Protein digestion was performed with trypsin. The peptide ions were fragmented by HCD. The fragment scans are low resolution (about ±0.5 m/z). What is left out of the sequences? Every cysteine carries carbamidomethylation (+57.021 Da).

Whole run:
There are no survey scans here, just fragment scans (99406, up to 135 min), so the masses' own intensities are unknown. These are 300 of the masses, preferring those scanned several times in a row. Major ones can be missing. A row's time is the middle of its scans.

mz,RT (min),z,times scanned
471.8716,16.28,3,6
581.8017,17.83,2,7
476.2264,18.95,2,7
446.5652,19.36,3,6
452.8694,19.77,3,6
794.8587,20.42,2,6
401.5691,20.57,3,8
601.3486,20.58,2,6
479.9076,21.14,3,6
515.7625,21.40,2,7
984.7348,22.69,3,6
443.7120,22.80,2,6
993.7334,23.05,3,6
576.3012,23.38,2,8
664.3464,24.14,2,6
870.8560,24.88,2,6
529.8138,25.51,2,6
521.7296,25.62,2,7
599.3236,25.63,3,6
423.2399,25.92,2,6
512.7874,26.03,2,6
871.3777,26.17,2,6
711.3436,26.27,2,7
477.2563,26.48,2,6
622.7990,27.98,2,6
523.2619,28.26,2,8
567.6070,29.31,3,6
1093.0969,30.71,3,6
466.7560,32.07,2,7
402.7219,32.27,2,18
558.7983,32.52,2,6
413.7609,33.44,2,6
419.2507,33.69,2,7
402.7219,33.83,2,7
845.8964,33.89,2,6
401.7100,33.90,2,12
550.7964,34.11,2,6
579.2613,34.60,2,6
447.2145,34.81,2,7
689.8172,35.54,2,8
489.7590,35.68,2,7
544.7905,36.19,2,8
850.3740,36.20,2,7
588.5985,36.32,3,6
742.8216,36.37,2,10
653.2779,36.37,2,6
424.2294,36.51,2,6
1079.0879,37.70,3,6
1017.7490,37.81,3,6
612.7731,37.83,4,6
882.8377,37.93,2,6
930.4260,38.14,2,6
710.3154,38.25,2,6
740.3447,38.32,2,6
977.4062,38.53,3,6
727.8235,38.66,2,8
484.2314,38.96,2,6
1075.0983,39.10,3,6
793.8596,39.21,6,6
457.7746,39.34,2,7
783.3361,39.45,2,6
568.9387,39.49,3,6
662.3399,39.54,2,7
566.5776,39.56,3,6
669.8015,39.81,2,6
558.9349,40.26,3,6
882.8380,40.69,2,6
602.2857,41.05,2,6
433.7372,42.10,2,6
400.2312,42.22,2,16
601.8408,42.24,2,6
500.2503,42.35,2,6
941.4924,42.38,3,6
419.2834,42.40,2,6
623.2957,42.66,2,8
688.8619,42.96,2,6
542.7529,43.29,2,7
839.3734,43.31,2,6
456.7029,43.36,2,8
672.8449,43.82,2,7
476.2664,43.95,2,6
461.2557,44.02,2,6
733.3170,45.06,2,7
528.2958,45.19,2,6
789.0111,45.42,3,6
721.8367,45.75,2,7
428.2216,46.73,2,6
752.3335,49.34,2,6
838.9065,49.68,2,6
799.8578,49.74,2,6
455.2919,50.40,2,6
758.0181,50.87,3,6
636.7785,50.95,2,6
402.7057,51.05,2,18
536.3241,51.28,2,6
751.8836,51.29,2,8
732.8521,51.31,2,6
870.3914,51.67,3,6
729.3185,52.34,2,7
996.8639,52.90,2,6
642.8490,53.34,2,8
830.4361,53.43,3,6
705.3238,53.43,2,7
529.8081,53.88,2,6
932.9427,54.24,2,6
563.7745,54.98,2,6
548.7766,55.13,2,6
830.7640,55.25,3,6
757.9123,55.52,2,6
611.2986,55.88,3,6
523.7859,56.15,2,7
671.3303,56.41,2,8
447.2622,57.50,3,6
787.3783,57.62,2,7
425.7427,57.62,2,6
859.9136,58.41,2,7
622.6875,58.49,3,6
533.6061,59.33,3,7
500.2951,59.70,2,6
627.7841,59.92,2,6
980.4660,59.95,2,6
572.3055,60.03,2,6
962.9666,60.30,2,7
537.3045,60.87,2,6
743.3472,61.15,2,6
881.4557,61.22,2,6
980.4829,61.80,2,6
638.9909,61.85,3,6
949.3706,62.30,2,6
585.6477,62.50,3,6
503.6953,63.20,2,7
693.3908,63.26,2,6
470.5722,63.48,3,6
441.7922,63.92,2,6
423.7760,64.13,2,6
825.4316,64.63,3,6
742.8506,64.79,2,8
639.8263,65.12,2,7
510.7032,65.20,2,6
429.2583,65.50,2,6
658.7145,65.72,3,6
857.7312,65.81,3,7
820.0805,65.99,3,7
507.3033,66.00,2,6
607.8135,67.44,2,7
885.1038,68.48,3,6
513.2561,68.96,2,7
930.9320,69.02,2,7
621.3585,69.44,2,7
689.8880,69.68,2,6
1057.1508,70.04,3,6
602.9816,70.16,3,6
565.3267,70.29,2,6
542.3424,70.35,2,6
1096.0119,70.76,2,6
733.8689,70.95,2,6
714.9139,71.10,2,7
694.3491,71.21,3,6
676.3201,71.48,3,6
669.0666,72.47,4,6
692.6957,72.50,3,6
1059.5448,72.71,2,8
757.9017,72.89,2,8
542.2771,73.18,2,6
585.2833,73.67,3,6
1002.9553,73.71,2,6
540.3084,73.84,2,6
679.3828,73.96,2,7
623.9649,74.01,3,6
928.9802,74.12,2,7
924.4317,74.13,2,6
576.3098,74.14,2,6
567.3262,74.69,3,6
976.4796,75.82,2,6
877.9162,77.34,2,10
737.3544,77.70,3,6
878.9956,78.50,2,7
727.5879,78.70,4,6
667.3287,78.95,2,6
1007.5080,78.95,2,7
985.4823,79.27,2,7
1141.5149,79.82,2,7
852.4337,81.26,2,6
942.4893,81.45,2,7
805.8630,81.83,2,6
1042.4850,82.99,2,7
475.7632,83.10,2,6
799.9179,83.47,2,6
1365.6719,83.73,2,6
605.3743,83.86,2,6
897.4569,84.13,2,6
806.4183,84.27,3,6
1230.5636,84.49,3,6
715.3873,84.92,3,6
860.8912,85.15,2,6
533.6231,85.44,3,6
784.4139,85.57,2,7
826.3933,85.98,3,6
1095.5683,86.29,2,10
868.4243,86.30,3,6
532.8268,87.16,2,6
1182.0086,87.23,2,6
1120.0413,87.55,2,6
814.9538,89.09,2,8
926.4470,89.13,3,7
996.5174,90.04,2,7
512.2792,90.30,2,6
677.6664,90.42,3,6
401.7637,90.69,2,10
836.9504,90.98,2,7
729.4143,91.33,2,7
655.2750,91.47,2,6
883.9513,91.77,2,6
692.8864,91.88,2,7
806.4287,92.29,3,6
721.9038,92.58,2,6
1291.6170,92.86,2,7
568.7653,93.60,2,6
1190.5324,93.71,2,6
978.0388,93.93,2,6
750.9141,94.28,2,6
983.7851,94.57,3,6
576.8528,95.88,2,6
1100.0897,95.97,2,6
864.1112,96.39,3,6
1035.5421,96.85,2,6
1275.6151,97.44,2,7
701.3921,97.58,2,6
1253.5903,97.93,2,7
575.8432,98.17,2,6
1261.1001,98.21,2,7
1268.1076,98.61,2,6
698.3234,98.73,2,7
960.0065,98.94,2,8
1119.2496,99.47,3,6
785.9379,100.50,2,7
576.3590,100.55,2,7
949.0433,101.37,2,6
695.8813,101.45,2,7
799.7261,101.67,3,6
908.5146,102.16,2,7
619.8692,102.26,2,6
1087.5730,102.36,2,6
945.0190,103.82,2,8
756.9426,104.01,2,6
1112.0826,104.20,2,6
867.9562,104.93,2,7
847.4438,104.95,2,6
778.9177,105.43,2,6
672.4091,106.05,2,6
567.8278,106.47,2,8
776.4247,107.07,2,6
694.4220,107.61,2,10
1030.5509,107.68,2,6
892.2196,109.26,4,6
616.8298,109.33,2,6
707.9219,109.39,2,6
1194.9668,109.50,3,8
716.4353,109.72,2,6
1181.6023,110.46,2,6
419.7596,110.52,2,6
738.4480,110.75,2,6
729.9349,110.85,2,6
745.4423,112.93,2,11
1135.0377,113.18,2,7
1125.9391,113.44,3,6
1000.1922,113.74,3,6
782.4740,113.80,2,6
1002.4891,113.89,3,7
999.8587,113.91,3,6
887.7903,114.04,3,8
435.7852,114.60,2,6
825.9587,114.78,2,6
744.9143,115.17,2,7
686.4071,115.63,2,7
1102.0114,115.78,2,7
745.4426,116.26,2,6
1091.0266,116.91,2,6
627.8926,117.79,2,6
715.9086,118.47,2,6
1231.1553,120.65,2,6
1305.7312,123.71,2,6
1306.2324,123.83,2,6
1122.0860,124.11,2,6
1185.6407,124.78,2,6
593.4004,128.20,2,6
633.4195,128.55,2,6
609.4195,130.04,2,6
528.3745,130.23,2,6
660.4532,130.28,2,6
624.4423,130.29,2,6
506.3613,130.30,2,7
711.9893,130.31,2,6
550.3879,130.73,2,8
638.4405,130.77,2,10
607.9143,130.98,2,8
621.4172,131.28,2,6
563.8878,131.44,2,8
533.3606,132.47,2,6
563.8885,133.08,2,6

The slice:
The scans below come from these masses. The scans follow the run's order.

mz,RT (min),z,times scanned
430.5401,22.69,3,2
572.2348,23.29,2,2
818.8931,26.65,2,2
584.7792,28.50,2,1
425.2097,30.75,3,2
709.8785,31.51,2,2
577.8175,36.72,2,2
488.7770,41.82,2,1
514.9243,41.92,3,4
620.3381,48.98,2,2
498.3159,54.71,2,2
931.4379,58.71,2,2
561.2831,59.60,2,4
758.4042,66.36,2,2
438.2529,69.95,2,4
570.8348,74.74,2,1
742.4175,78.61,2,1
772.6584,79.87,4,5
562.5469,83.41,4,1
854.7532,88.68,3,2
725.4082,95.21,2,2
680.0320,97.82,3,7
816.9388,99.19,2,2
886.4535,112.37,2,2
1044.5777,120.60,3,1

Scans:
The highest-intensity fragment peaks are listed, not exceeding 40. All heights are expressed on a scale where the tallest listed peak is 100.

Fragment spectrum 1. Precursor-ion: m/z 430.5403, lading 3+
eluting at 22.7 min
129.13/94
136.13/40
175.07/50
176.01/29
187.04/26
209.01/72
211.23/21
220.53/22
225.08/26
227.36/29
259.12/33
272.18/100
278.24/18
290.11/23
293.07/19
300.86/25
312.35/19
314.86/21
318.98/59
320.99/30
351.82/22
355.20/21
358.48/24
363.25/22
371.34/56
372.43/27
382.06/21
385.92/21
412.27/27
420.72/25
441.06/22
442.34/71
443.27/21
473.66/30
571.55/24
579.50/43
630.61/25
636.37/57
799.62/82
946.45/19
Explained peaks:
272.18 → y2
129.13 → b2
799.62 → y7
442.34 → y4
318.98 → y6²⁺
636.37 → y6
371.34 → y3
175.07 → y1
579.50 → y5
136.13 → imm(Y)
473.66 → y8²⁺
225.08 → b4-H2O
443.27 → y4+i
946.45 → y8
Matches:
1. AGGGTM[Oxidation]YGHAVPR, probability 99%

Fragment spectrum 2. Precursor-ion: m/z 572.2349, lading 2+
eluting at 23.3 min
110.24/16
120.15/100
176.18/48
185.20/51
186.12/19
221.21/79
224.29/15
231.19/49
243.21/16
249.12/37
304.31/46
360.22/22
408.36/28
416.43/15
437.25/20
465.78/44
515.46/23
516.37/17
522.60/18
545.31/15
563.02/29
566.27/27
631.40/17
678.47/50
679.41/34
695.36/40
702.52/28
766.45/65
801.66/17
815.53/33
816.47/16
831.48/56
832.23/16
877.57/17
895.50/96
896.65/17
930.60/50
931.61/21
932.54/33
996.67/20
Explained peaks:
895.50 → y7
221.21 → a2
766.45 → y6
231.19 → b2-H2O
304.31 → y2
695.36 → y5
249.12 → b2
566.27 → y4
360.22 → b3-H2O
996.67 → y8
896.65 → y7+i
Matches:
1. FTEAEM[Oxidation]DER, probability 99%

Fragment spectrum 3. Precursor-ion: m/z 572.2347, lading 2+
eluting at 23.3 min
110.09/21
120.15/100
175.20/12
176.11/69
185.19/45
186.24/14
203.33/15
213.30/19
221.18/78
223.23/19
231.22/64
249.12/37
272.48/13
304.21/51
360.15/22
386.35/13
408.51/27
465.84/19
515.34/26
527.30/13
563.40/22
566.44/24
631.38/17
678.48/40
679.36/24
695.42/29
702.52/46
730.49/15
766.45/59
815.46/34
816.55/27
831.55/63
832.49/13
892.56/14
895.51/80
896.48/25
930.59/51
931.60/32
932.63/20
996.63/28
Same precursor as scan 2 and at about the same time. Shared peaks include that scan's b2, y2, y4, y5, y6, y7 and y8.
Explained peaks:
895.51 → y7
221.18 → a2
231.22 → b2-H2O
766.45 → y6
304.21 → y2
249.12 → b2
695.42 → y5
996.63 → y8
896.48 → y7+i
566.44 → y4
360.15 → b3-H2O
563.40 → p-H2O²⁺
175.20 → y1
Matches:
1. FTEAEM[Oxidation]DER, probability 99%

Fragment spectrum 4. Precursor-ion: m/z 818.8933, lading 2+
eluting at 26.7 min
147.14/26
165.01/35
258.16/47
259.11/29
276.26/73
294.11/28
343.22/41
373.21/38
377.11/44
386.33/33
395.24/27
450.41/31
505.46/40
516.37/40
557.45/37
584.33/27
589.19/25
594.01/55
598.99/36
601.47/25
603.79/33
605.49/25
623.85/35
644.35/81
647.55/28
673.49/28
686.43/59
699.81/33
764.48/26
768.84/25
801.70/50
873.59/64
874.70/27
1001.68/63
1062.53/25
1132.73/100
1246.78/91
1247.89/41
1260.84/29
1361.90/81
Explained peaks:
1132.73 → y9
1361.90 → y11
644.35 → y5
276.26 → b2
873.59 → y7
1001.68 → y8
258.16 → b2-H2O
377.11 → b3
516.37 → y4
505.46 → b4
1260.84 → y10
874.70 → y7+i
147.14 → y1
764.48 → b6
Matches:
1. M[Oxidation]QTQMQTQQIQQK, probability 99%

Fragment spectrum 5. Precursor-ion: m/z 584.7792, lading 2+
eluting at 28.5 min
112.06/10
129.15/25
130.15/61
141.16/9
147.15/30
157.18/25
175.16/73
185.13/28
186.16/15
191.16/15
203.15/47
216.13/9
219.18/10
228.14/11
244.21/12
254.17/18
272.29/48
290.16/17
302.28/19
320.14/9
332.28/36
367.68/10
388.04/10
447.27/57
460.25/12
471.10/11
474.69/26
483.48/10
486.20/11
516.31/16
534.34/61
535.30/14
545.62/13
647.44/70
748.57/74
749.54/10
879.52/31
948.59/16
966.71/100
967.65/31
Explained peaks:
966.71 → y9
748.57 → y7
175.16 → a2
647.44 → y6
130.15 → y1-NH3
534.34 → y5
447.27 → y4
272.29 → b3-H2O
203.15 → b2
332.28 → y3
879.52 → y8
967.65 → y9+i
147.15 → y1
185.13 → b2-H2O
129.15 → y1-H2O
290.16 → b3
516.31 → y5-H2O
948.59 → y9-H2O
535.30 → y5+i
749.54 → y7+i
Matches:
1. TTSMTLSN[Deamidated]GQK, probability 98%

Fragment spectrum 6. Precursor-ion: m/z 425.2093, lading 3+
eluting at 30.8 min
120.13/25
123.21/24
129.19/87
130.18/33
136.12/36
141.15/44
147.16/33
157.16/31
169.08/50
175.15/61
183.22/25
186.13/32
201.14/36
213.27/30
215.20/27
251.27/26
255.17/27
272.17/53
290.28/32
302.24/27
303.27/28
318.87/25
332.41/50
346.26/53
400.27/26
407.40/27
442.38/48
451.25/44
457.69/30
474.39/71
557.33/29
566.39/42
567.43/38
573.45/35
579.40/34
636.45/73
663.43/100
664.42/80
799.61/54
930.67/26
Against scan 1, this peptide measures about 15.99 Da lighter. Recurring here: that scan's b2, y1, y2, y4, y5, y6, y6²⁺ and y7. Shifted by that mass: scan 1's y8 to 930.67.
Explained peaks:
129.19 → b2
636.45 → y6
175.15 → y1
799.61 → y7
272.17 → y2
442.38 → y4
136.12 → imm(Y)
573.45 → y11²⁺
579.40 → y5
186.13 → b3
290.28 → y5²⁺
157.16 → y1-H2O
215.20 → a4
255.17 → y2-NH3
400.27 → y7²⁺
930.67 → y8
318.87 → y6²⁺
Matches:
1. AGGGTMYGHAVPR, probability 99%

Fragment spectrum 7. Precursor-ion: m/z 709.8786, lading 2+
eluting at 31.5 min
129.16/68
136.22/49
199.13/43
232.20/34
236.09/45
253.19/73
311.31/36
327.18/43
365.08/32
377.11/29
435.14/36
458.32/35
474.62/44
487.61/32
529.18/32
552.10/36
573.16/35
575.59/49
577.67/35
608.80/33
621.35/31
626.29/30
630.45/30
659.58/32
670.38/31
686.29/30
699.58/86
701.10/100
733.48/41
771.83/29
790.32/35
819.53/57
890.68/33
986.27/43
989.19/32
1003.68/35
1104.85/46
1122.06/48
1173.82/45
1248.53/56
Explained peaks:
701.10 → p-H2O²⁺
699.58 → b7
129.16 → y1-H2O
819.53 → y9
1104.85 → y12
435.14 → y5
311.31 → y7²⁺
1003.68 → y11
890.68 → y10
529.18 → b5
621.35 → y7
Matches:
1. KGETLAVVGESGSGK, probability 99%

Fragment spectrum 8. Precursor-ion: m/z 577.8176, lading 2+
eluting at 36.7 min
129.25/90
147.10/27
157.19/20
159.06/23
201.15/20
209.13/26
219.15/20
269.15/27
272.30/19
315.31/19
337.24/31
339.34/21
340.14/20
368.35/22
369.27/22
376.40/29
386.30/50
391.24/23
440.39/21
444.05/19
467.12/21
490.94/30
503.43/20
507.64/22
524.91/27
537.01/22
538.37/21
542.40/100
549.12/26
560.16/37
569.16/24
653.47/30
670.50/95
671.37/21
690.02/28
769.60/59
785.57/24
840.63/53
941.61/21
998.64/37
Explained peaks:
542.40 → y6
670.50 → y7
129.25 → a2
769.60 → y8
840.63 → y9
386.30 → y4 or b5
998.64 → y11
653.47 → b8-NH3 or y7-NH3
569.16 → p-H2O²⁺
369.27 → y4-NH3 or b5-NH3
368.35 → b5-H2O or y4-H2O
671.37 → y7+i
941.61 → y10
157.19 → b2
272.30 → y2
315.31 → b4
Matches:
1. GVGTAVQGVGGPR, probability 99%

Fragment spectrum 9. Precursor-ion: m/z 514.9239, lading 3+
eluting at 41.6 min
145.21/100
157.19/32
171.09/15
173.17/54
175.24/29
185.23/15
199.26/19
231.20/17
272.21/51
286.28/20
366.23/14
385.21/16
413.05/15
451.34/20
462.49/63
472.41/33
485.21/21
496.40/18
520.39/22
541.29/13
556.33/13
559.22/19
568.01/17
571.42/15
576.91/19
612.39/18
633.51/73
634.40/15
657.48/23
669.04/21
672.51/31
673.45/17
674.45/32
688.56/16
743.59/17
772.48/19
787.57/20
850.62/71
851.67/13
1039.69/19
Explained peaks:
462.49 → b4
272.21 → y2
157.19 → y1-H2O
175.24 → y1
576.91 → y9²⁺
612.39 → y4
568.01 → y9-H2O²⁺
385.21 → y9³⁺
185.23 → y3²⁺
541.29 → y8²⁺
Matches:
1. RAYARAELY[Phospho]PPR, probability 30%
2. anything else, probability 70%

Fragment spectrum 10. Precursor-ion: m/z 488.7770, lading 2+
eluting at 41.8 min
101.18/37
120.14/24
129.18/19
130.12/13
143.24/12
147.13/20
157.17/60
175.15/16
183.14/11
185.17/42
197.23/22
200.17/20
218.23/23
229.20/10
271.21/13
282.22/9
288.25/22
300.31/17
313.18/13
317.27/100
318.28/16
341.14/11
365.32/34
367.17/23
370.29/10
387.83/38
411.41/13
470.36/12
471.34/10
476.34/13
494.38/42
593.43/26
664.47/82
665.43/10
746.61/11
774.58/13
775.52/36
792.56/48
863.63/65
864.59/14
Explained peaks:
664.47 → y6
863.63 → y8
157.17 → a2
792.56 → y7
494.38 → y4
185.17 → b2
775.52 → y7-NH3
365.32 → y3
593.43 → y5
120.14 → imm(F)
218.23 → y2
200.17 → y2-H2O
147.13 → y1
129.18 → y1-H2O
864.59 → y8+i
313.18 → b3
476.34 → y4-H2O
665.43 → y6+i
Matches:
1. IAQAVEFAK, probability 99%

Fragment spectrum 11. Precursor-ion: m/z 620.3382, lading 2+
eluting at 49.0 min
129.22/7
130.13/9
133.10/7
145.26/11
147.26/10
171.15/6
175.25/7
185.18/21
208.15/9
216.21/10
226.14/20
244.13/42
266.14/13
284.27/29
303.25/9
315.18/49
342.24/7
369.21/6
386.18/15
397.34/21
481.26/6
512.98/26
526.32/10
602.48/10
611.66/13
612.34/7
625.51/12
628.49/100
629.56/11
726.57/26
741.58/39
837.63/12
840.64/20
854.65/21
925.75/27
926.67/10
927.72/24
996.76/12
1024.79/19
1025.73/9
Explained peaks:
628.49 → y5
741.58 → y6
512.98 → y9²⁺
927.72 → y8
840.64 → y7
1024.79 → y9
611.66 → p-H2O²⁺
145.26 → b2
629.56 → y5+i
216.21 → b3
1025.73 → y9+i
303.25 → y2
612.34 → b7
175.25 → y1
481.26 → b6-H2O
Matches:
1. SGAPSVLPVEQR, probability 99%

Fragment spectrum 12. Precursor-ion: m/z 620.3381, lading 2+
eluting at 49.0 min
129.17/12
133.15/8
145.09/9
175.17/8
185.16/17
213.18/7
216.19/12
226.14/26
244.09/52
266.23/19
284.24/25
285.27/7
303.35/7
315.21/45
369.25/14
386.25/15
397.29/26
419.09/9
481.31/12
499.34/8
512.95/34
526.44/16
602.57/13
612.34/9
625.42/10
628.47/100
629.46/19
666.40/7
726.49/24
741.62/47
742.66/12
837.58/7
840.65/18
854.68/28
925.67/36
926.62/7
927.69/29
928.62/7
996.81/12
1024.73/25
The same precursor as scan 11 and at about the same time. Shared peaks include that scan's y1, y2, y5, y6, y7, y8, y9 and y9²⁺.
Explained peaks:
628.47 → y5
741.62 → y6
512.95 → y9²⁺
927.69 → y8
1024.73 → y9
629.46 → y5+i
840.65 → y7
216.19 → b3
742.66 → y6+i
481.31 → b6-H2O
145.09 → b2
499.34 → b6
175.17 → y1
303.35 → y2
928.62 → y8+i
Matches:
1. SGAPSVLPVEQR, probability 99%

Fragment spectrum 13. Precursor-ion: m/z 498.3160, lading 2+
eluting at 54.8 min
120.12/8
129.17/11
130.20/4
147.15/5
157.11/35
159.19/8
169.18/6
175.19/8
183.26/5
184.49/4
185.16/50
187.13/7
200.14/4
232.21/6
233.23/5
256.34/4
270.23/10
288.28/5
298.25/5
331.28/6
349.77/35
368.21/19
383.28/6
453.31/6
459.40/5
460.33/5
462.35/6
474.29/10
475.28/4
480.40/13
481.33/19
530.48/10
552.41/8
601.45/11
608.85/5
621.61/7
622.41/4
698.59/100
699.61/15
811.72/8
Explained peaks:
698.59 → y7
185.16 → b2
157.11 → a2
349.77 → y7²⁺
699.61 → y7+i
129.17 → y1-H2O
601.45 → y6
270.23 → a3
530.48 → y5
811.72 → y8
331.28 → y3
147.15 → y1
298.25 → b3
459.40 → y4
200.14 → y2-H2O
Matches:
1. ALLPAAQIAK, probability 99%

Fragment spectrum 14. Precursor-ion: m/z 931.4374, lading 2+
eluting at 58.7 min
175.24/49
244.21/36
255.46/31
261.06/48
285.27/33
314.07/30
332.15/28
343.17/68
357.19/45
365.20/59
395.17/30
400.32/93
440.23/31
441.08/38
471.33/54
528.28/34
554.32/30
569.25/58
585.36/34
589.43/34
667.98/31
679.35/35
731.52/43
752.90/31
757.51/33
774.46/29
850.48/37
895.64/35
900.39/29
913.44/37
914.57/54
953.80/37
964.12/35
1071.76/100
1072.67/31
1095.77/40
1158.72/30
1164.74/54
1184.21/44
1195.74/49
Explained peaks:
1071.76 → y11
400.32 → b4
343.17 → y3 or b3
471.33 → y4
175.24 → y1
528.28 → y5
757.51 → y7
1072.67 → y11+i
774.46 → b7-NH3
Matches:
1. DLNGVEYGSGINN[Deamidated]GQPAR, probability 70%
2. DLNGVEYGSGIN[Deamidated]NGQPAR, probability 10%
3. anything else, probability 20%
Same sequence; the site is what is uncertain.

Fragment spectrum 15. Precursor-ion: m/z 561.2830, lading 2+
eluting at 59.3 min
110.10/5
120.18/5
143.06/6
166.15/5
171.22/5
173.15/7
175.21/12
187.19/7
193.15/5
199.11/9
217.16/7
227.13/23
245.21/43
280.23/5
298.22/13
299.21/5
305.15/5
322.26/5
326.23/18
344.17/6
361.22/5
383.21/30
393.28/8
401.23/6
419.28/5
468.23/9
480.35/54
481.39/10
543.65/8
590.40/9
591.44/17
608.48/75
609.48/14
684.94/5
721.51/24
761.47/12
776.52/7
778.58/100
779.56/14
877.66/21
Explained peaks:
778.58 → y7
608.48 → y5
480.35 → y4
245.21 → b2
383.21 → b4-H2O
721.51 → y6
227.13 → b2-H2O
877.66 → y8
326.23 → b3-H2O
591.44 → y5-NH3
779.56 → y7+i
609.48 → y5+i
761.47 → y7-NH3
175.21 → y1
481.39 → y4+i
590.40 → y5-H2O
393.28 → y3
217.16 → a2
401.23 → b4
344.17 → b3
361.22 → y6²⁺
322.26 → y2
120.18 → imm(F)
Matches:
1. EDVGLQSAFR, probability 99%

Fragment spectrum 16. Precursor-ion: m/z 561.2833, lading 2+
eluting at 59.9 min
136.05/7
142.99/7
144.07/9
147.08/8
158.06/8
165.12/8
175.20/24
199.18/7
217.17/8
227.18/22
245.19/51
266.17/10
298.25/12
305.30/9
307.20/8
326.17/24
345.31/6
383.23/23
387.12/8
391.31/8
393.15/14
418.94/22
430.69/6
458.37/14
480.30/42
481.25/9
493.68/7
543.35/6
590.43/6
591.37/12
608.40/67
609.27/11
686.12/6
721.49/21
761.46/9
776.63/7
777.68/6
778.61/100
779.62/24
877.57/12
The same precursor as scan 15. The peaks in common include scan 15's b2, y1, y4, y5, y6, y7 and y8.
Explained peaks:
778.61 → y7
608.40 → y5
245.19 → b2
480.30 → y4
779.62 → y7+i
175.20 → y1
326.17 → b3-H2O
383.23 → b4-H2O
227.18 → b2-H2O
721.49 → y6
591.37 → y5-NH3
877.57 → y8
609.27 → y5+i
481.25 → y4+i
761.46 → y7-NH3
217.17 → a2
590.43 → y5-H2O
Matches:
1. EDVGLQSAFR, probability 99%

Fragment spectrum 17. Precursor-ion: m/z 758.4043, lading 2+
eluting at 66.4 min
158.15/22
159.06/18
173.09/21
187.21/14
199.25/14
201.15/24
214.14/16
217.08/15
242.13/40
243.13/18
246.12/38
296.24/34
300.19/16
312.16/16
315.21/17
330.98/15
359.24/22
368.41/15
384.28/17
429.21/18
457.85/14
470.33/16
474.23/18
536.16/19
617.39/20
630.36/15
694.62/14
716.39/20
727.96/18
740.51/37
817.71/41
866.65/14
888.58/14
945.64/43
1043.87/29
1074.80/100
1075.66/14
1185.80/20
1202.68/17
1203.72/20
Explained peaks:
1074.80 → y10
945.64 → y9
817.71 → y7
296.24 → b3-H2O
201.15 → b2
158.15 → y1-NH3
359.24 → y3
173.09 → a2
716.39 → y6
617.39 → y5
1202.68 → y11
470.33 → y4-H2O
888.58 → y8
1075.66 → y10+i
Matches:
1. VTLQEGATVEEAIR, probability 99%

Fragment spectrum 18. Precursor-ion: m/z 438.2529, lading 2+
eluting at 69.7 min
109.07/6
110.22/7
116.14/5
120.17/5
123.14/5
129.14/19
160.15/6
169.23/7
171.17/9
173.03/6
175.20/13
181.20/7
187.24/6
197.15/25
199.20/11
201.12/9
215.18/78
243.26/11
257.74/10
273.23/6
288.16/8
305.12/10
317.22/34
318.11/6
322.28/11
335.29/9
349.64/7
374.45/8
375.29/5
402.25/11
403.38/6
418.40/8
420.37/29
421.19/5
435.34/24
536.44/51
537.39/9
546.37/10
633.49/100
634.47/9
Explained peaks:
633.49 → y5
215.18 → a2
536.44 → y4
317.22 → y5²⁺
435.34 → y3
175.20 → y1
243.26 → b2
322.28 → y2 or b3-H2O
537.39 → y4+i
634.47 → y5+i
418.40 → y3-NH3
120.17 → imm(F)
Matches:
1. EIPTLFR, probability 99%

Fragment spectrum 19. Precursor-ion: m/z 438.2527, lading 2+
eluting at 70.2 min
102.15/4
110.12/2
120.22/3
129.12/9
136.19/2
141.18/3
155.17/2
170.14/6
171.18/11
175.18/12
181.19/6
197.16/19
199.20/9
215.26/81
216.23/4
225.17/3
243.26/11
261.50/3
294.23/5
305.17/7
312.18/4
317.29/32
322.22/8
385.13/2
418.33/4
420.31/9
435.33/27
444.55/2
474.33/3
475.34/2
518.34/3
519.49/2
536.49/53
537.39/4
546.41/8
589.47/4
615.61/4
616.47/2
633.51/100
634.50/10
The same precursor as scan 18. Shared peaks include scan 18's b2, y1, y3, y4, y5 and y5²⁺.
Explained peaks:
633.51 → y5
215.26 → a2
536.49 → y4
317.29 → y5²⁺
435.33 → y3
175.18 → y1
243.26 → b2
634.50 → y5+i
322.22 → y2 or b3-H2O
305.17 → y2-NH3
537.39 → y4+i
102.15 → a1
312.18 → a3
418.33 → y3-NH3
120.22 → imm(F)
518.34 → y4-H2O
225.17 → b2-H2O
Matches:
1. EIPTLFR, probability 99%

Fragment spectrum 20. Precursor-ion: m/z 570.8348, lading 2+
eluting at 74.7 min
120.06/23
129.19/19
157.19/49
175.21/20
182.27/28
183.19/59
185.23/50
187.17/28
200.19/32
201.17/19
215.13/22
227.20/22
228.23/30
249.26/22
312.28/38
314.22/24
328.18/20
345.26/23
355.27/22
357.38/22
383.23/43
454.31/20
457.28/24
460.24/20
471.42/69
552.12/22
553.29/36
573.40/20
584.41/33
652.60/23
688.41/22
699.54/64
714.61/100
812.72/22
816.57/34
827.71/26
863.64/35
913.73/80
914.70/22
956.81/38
Explained peaks:
913.73 → y8
471.42 → y4
699.54 → y6
312.28 → b3-NH3
584.41 → y5
200.19 → a2
228.23 → b2
812.72 → y7
914.70 → y8+i
357.38 → y3-NH3
454.31 → y4-NH3
129.19 → y1-H2O
Matches:
1. QVTIDLPNLK, probability 90%

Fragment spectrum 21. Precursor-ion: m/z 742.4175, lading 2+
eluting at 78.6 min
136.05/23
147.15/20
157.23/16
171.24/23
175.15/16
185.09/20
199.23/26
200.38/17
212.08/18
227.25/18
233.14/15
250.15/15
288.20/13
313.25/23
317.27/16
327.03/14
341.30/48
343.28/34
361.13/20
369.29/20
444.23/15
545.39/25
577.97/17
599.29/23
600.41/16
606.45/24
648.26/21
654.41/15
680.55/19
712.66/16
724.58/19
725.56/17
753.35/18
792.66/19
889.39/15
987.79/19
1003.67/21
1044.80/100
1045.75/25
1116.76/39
Explained peaks:
1044.80 → y10
341.30 → b4
199.23 → b2
1045.75 → y10+i
136.05 → imm(Y)
171.24 → a2
313.25 → a4
175.15 → y1
157.23 → y1-H2O
288.20 → y2
Matches:
1. VVAAVPGGGPYLDLR, probability 90%

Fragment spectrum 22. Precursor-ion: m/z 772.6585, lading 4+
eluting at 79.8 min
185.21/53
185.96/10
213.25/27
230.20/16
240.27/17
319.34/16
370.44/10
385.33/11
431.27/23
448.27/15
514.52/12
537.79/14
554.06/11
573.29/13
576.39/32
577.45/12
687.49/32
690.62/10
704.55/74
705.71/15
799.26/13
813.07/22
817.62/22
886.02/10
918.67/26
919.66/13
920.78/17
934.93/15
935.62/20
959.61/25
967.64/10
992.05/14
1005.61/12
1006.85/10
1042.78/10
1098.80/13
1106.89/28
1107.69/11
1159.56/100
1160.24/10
Explained peaks:
1159.56 → y21²⁺
704.55 → y6
185.21 → a2
576.39 → y5
687.49 → y6-NH3
1106.89 → y10
213.25 → b2
918.67 → y8
959.61 → y26³⁺
431.27 → y4-NH3
813.07 → b15²⁺
817.62 → y7
319.34 → y3
705.71 → y6+i
448.27 → y4
919.66 → y8+i
1098.80 → b10-H2O
577.45 → y5+i
514.52 → b5
1005.61 → y9
554.06 → y10²⁺
385.33 → b4
Matches:
1. VLTAEEKPFTSRPPAPFITSTLQQEGSR, probability 99%

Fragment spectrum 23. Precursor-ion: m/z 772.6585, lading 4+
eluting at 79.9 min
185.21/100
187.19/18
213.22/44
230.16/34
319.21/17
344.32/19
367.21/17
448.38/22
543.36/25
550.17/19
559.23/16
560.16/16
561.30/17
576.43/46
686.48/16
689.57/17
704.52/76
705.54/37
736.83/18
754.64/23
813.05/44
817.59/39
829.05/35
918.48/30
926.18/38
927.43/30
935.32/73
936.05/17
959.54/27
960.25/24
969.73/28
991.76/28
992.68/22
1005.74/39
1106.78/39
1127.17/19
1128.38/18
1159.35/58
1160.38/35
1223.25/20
Same precursor as scan 22 and at about the same time. Recurring here: scan 22's y5, y6, y7, y8, y9, y10, y21²⁺ and y26³⁺.
Explained peaks:
185.21 → a2
704.52 → y6
935.32 → b17²⁺
1159.35 → y21²⁺
576.43 → y5
213.22 → b2
813.05 → b15²⁺
817.59 → y7
1106.78 → y10
1005.74 → y9
705.54 → y6+i
918.48 → y8
991.76 → b18²⁺
959.54 → y26³⁺
754.64 → b7-NH3
448.38 → y4
1223.25 → y22²⁺
1127.17 → b21-H2O²⁺
319.21 → y3
559.23 → b10²⁺
686.48 → y6-H2O
Matches:
1. VLTAEEKPFTSRPPAPFITSTLQQEGSR, probability 99%

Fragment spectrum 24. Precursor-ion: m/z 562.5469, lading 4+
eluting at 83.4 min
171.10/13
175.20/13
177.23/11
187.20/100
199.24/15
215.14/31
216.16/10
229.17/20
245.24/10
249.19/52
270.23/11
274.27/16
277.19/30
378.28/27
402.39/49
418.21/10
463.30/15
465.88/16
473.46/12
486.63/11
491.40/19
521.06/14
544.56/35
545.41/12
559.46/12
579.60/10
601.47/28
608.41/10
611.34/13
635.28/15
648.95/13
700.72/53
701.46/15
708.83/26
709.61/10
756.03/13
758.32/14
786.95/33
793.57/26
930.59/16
Explained peaks:
187.20 → a2
700.72 → y12²⁺
402.39 → y3
215.14 → b2
601.47 → y10²⁺
378.28 → b3
793.57 → y6
491.40 → b4
465.88 → y7²⁺
930.59 → y7
701.46 → b6-H2O or b18³⁺
756.03 → y13-H2O²⁺
473.46 → b4-H2O or b8²⁺
Matches:
1. TIYILDEPTTGLHFEDVRK, probability 99%

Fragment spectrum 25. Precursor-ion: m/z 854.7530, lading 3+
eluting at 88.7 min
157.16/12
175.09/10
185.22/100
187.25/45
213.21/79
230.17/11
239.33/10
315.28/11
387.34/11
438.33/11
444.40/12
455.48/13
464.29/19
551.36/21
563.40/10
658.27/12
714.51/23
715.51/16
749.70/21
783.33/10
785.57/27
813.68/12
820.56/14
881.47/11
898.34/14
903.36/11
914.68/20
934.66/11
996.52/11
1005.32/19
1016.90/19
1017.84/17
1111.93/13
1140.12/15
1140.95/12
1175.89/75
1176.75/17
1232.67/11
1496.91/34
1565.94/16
Explained peaks:
185.22 → a2
213.21 → b2
1175.89 → y21²⁺
785.57 → y6
714.51 → y5
551.36 → y4
1005.32 → y17²⁺
1565.94 → y13
1140.12 → y20²⁺
898.34 → y15²⁺
1111.93 → y19²⁺
455.48 → b5
438.33 → b5-NH3
387.34 → y3-NH3
783.33 → y13²⁺
Matches:
1. VLAGNVVDTQHDTDALQAYFQEK, probability 90%

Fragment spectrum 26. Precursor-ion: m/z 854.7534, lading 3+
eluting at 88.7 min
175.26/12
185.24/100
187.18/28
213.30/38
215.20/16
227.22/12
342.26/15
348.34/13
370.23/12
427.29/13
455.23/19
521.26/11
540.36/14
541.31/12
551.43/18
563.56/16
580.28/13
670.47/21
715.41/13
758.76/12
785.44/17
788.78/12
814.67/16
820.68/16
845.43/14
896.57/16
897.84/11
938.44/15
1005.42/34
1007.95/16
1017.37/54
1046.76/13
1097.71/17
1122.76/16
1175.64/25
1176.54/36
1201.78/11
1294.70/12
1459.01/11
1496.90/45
The same precursor as scan 25 and at about the same time. Shared peaks include scan 25's b2, y4, y6, y17²⁺ and y21²⁺.
Explained peaks:
185.24 → a2
213.30 → b2
1005.42 → y17²⁺
1175.64 → y21²⁺
670.47 → y17³⁺
551.43 → y4
1097.71 → y9
785.44 → y6
896.57 → y7-NH3
897.84 → y15²⁺
Matches:
1. VLAGNVVDTQHDTDALQAYFQEK, probability 90%

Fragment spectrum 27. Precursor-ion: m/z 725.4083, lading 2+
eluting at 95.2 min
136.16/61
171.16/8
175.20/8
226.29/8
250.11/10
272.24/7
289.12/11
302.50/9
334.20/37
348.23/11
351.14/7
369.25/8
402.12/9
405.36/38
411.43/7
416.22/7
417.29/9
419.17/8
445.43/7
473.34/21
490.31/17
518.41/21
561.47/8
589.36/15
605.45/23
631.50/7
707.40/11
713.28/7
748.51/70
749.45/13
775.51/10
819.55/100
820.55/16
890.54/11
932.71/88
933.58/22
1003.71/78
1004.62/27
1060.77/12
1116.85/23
Explained peaks: nothing assigned
Matches: none found

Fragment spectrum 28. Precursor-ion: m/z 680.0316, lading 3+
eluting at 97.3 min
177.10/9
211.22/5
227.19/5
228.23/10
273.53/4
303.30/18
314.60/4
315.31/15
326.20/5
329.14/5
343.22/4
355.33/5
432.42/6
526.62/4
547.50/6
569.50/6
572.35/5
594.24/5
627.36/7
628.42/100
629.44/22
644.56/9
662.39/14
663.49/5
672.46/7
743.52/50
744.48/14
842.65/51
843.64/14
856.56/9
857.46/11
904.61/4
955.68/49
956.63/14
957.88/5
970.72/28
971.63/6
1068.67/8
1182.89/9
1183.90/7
Explained peaks:
628.42 → y5
842.65 → b8
743.52 → y6 or b7
955.68 → b9 or y17²⁺
970.72 → y8
629.44 → y5+i
303.30 → y2
843.64 → b8+i
1182.89 → b11
644.56 → a6
856.56 → y7
1068.67 → b10
1183.90 → b11+i
672.46 → b6
432.42 → y3
971.63 → y8+i
Matches:
1. KGDEIEAVILNIDPVEQR, probability 99%

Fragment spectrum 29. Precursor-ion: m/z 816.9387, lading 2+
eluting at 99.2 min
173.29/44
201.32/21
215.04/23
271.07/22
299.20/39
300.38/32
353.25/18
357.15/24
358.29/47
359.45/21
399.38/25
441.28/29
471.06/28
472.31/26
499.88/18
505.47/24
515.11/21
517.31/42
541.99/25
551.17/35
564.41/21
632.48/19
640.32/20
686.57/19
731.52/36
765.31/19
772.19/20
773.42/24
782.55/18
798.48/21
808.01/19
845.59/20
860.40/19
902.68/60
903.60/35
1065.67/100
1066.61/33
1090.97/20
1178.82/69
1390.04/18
Explained peaks:
1065.67 → y10
1178.82 → y11
902.68 → y9
517.31 → y5
731.52 → y7 or b7
903.60 → y9+i
1066.61 → y10+i
845.59 → y8
632.48 → y6
808.01 → p-H2O²⁺
Matches:
1. GVLGQLYGNVDALTGR, probability 90%

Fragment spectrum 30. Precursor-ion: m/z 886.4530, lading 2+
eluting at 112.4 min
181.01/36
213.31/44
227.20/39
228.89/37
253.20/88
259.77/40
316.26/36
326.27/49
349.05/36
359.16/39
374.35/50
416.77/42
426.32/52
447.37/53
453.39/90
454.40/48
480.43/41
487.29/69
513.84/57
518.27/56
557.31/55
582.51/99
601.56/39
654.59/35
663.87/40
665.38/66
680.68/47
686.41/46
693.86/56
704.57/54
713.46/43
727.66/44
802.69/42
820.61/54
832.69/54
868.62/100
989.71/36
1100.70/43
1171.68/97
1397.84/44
Explained peaks:
1171.68 → b10
1397.84 → b12
601.56 → y6
Matches:
1. LFAPLELEEEPEVVAS, probability 60%
2. anything else, probability 40%

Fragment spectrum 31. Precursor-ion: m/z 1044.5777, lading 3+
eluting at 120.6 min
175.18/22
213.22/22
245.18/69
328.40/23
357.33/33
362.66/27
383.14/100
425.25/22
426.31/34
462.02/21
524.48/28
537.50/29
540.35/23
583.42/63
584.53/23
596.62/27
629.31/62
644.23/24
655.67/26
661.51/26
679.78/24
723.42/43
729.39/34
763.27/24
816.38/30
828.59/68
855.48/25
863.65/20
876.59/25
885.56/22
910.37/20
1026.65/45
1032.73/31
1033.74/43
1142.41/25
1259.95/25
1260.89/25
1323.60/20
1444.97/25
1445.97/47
Explained peaks: nothing assigned
Matches: no confident match

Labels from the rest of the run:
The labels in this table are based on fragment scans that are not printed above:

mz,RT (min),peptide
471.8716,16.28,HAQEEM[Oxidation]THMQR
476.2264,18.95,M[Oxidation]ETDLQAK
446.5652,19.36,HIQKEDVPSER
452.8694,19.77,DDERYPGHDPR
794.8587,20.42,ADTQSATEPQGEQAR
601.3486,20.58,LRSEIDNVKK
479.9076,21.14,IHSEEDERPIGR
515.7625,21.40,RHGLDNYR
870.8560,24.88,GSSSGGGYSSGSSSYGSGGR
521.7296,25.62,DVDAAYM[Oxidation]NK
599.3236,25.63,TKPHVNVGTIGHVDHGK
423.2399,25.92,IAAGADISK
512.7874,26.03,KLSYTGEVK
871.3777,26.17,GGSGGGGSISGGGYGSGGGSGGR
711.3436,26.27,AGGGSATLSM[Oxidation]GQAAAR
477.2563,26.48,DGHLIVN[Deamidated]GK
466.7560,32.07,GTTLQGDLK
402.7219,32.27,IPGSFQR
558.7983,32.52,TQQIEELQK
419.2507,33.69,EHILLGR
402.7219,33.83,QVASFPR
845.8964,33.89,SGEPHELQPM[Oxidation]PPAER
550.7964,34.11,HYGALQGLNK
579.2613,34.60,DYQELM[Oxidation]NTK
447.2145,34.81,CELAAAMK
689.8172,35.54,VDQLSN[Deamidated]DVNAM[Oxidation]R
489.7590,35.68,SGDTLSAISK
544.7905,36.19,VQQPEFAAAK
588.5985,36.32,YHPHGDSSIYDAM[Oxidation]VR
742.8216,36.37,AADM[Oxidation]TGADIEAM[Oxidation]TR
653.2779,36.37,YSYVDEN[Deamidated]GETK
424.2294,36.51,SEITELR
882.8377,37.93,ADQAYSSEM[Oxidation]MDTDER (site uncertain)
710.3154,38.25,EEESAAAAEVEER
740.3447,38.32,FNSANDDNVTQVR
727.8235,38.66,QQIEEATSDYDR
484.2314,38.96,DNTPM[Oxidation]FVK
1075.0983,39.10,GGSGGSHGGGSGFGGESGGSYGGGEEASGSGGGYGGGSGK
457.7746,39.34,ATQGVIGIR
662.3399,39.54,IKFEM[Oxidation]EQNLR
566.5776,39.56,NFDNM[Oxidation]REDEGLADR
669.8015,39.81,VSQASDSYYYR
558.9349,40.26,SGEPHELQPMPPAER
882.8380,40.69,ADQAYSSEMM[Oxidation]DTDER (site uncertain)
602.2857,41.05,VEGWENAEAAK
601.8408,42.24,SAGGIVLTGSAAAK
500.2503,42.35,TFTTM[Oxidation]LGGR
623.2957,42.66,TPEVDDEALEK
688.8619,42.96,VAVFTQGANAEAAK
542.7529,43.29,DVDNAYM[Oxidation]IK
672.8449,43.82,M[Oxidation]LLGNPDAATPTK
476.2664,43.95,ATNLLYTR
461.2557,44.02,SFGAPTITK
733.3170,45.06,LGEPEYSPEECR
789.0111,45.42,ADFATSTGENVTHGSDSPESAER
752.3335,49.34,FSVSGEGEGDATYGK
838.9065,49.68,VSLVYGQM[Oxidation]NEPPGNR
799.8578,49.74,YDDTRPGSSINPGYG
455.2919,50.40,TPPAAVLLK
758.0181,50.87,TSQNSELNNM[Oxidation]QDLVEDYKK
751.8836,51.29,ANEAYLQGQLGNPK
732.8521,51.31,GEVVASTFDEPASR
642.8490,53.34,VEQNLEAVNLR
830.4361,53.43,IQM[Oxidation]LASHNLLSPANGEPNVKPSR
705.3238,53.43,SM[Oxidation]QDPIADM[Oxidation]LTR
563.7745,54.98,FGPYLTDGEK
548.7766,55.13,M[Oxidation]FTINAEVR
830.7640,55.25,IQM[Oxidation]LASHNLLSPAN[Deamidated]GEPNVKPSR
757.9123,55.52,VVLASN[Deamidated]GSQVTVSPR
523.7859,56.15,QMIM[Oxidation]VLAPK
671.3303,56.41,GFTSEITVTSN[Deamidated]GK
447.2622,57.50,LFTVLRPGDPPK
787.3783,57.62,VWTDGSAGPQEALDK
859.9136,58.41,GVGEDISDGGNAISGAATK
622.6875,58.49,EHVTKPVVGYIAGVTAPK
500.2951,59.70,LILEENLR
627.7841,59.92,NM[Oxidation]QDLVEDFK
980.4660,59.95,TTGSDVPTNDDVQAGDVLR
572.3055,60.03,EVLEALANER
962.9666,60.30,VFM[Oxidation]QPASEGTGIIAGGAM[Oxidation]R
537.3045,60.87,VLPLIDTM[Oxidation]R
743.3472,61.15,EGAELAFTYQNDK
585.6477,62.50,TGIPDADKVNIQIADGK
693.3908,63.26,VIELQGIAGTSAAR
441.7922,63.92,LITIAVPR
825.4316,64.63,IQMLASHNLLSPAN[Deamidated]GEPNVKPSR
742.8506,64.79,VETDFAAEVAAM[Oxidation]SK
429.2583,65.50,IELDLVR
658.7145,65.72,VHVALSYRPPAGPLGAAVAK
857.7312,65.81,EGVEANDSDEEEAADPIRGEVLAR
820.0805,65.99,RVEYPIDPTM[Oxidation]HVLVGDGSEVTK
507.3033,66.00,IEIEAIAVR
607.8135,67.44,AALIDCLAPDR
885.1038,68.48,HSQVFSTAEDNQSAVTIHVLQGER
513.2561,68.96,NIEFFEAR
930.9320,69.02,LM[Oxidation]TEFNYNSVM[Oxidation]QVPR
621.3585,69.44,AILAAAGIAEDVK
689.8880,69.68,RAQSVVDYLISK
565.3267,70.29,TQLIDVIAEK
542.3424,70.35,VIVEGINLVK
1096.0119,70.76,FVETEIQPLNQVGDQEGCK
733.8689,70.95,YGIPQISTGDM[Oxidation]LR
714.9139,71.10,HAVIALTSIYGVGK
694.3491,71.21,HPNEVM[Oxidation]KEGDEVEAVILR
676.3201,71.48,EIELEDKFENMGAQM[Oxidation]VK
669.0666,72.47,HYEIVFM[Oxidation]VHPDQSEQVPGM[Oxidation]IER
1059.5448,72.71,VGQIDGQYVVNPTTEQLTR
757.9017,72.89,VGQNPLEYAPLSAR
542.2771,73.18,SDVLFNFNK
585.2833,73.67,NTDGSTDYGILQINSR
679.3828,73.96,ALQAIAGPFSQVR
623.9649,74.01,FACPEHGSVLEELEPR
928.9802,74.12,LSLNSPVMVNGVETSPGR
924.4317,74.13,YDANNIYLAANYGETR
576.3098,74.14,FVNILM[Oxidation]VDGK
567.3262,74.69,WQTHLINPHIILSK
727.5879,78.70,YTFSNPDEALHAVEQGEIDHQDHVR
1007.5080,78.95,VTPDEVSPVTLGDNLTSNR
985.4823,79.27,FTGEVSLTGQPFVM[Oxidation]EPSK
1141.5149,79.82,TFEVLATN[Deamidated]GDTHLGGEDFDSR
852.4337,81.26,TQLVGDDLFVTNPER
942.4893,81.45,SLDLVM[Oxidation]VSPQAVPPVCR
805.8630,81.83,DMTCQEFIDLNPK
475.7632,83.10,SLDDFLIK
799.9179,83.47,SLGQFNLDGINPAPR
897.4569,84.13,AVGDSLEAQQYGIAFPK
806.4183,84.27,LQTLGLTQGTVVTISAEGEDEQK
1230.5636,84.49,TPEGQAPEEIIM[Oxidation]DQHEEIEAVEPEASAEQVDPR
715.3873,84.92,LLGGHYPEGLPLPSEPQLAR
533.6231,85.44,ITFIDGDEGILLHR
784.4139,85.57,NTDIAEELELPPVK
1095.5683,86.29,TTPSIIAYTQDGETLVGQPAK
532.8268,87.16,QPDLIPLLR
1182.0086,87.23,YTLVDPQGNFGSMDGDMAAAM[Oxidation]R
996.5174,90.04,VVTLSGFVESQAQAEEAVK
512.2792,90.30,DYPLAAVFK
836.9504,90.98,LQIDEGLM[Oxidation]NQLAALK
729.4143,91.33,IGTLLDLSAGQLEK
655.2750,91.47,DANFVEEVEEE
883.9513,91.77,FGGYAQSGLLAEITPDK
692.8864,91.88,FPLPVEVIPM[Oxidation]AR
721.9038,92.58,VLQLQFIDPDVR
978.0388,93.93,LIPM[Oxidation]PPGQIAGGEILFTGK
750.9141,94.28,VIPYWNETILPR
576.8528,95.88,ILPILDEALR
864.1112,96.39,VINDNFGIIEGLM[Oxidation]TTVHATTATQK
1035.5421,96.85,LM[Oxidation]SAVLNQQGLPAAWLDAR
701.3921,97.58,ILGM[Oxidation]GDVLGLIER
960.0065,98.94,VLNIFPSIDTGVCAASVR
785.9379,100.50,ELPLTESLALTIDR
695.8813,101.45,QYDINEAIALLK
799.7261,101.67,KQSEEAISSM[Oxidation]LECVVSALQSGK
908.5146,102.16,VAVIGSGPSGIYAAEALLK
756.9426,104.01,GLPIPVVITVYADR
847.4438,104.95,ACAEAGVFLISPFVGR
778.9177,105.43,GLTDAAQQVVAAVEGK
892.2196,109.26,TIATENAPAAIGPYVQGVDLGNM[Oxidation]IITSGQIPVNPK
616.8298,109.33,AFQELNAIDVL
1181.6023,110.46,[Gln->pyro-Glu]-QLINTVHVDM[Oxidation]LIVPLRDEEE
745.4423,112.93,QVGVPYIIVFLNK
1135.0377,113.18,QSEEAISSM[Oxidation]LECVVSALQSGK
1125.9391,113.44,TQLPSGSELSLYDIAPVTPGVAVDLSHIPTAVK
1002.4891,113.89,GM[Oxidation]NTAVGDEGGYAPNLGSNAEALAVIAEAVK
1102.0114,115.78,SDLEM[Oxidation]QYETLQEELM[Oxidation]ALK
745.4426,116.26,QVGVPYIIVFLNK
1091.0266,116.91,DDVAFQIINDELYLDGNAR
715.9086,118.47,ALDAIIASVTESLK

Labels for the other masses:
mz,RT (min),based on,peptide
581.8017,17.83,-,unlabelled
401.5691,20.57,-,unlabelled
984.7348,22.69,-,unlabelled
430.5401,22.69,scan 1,AGGGTM[Oxidation]YGHAVPR
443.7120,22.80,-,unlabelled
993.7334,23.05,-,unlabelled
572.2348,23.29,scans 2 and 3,FTEAEM[Oxidation]DER
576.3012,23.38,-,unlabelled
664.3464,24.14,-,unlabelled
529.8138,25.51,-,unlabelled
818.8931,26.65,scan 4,M[Oxidation]QTQMQTQQIQQK
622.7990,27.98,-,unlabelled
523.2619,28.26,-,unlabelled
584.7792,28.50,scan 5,TTSMTLSN[Deamidated]GQK
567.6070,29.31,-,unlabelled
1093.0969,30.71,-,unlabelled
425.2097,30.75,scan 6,AGGGTMYGHAVPR
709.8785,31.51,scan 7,KGETLAVVGESGSGK
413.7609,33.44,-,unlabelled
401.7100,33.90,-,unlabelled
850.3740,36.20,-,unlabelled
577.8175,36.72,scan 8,GVGTAVQGVGGPR
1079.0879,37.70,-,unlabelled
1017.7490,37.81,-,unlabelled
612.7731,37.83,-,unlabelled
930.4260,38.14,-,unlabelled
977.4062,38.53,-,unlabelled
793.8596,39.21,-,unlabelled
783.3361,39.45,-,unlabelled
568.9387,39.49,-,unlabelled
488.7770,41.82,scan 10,IAQAVEFAK
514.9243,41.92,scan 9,RAYARAELY[Phospho]PPR (only a guess)
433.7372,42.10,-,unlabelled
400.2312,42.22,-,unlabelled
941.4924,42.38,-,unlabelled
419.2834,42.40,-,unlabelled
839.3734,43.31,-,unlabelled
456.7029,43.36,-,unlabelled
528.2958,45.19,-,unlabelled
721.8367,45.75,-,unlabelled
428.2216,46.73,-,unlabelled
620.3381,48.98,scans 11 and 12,SGAPSVLPVEQR
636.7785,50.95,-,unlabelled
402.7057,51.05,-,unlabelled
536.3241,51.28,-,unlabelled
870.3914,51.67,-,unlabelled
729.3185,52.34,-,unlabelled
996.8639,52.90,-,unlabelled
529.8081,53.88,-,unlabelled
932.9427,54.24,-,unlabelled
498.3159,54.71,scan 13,ALLPAAQIAK
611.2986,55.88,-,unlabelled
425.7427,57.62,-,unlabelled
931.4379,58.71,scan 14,DLNGVEYGSGINN[Deamidated]GQPAR (site uncertain)
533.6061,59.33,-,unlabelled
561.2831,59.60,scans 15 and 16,EDVGLQSAFR
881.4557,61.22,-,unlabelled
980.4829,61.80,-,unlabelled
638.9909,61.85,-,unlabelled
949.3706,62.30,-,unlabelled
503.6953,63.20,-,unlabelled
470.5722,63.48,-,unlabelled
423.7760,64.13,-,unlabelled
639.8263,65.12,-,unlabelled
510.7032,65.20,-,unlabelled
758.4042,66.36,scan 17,VTLQEGATVEEAIR
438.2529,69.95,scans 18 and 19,EIPTLFR
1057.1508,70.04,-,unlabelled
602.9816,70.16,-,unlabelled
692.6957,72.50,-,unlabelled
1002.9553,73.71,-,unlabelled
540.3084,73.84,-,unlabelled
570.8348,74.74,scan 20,QVTIDLPNLK
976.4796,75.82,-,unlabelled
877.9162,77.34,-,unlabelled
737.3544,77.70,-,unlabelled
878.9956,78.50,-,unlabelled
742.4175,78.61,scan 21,VVAAVPGGGPYLDLR
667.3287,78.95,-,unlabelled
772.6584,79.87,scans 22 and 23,VLTAEEKPFTSRPPAPFITSTLQQEGSR
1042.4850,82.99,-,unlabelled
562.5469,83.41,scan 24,TIYILDEPTTGLHFEDVRK
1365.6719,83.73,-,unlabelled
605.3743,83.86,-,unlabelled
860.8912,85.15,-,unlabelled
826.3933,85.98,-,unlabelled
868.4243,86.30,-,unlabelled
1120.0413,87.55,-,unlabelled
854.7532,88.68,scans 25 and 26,VLAGNVVDTQHDTDALQAYFQEK
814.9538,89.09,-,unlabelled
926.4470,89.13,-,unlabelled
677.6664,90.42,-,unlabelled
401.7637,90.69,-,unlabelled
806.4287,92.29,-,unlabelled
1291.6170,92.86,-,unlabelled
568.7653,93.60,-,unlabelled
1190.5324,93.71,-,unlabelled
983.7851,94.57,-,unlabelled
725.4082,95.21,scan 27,unlabelled
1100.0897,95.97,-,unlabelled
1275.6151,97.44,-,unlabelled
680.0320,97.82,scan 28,KGDEIEAVILNIDPVEQR
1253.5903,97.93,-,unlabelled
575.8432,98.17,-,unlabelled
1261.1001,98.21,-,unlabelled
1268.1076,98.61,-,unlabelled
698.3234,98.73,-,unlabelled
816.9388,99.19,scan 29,GVLGQLYGNVDALTGR
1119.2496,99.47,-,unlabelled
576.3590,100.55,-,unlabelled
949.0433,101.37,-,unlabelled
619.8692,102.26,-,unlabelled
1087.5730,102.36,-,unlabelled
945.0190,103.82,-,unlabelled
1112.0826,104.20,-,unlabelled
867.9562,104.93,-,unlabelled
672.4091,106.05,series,"likely a PEG-type polymer or detergent, one of a series 44.026 Da apart in neutral mass"
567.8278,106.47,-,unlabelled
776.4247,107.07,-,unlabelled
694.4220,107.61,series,"likely a PEG-type polymer or detergent, one of a series 44.026 Da apart in neutral mass"
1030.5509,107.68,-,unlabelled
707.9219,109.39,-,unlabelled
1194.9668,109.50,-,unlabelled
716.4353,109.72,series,"likely a PEG-type polymer or detergent, one of a series 44.026 Da apart in neutral mass"
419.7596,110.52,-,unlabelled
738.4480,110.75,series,"likely a PEG-type polymer or detergent, one of a series 44.026 Da apart in neutral mass"
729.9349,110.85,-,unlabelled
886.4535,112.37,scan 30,LFAPLELEEEPEVVAS (uncertain)
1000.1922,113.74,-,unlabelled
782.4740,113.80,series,"likely a PEG-type polymer or detergent, one of a series 44.026 Da apart in neutral mass"
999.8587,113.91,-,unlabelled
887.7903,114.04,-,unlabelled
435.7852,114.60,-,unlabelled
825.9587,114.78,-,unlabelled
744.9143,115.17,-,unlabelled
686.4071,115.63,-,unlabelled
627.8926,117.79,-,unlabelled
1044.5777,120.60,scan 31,unlabelled
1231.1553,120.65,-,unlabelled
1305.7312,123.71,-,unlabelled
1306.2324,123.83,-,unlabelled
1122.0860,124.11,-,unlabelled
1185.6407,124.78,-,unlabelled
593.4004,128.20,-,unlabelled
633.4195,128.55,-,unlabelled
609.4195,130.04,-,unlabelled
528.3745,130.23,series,"likely a PEG-type polymer or detergent, one of a series 44.026 Da apart in neutral mass"
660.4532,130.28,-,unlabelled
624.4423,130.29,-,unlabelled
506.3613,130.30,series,"likely a PEG-type polymer or detergent, one of a series 44.026 Da apart in neutral mass"
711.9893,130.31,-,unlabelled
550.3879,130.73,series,"likely a PEG-type polymer or detergent, one of a series 44.026 Da apart in neutral mass"
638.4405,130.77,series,"likely a PEG-type polymer or detergent, one of a series 44.026 Da apart in neutral mass"
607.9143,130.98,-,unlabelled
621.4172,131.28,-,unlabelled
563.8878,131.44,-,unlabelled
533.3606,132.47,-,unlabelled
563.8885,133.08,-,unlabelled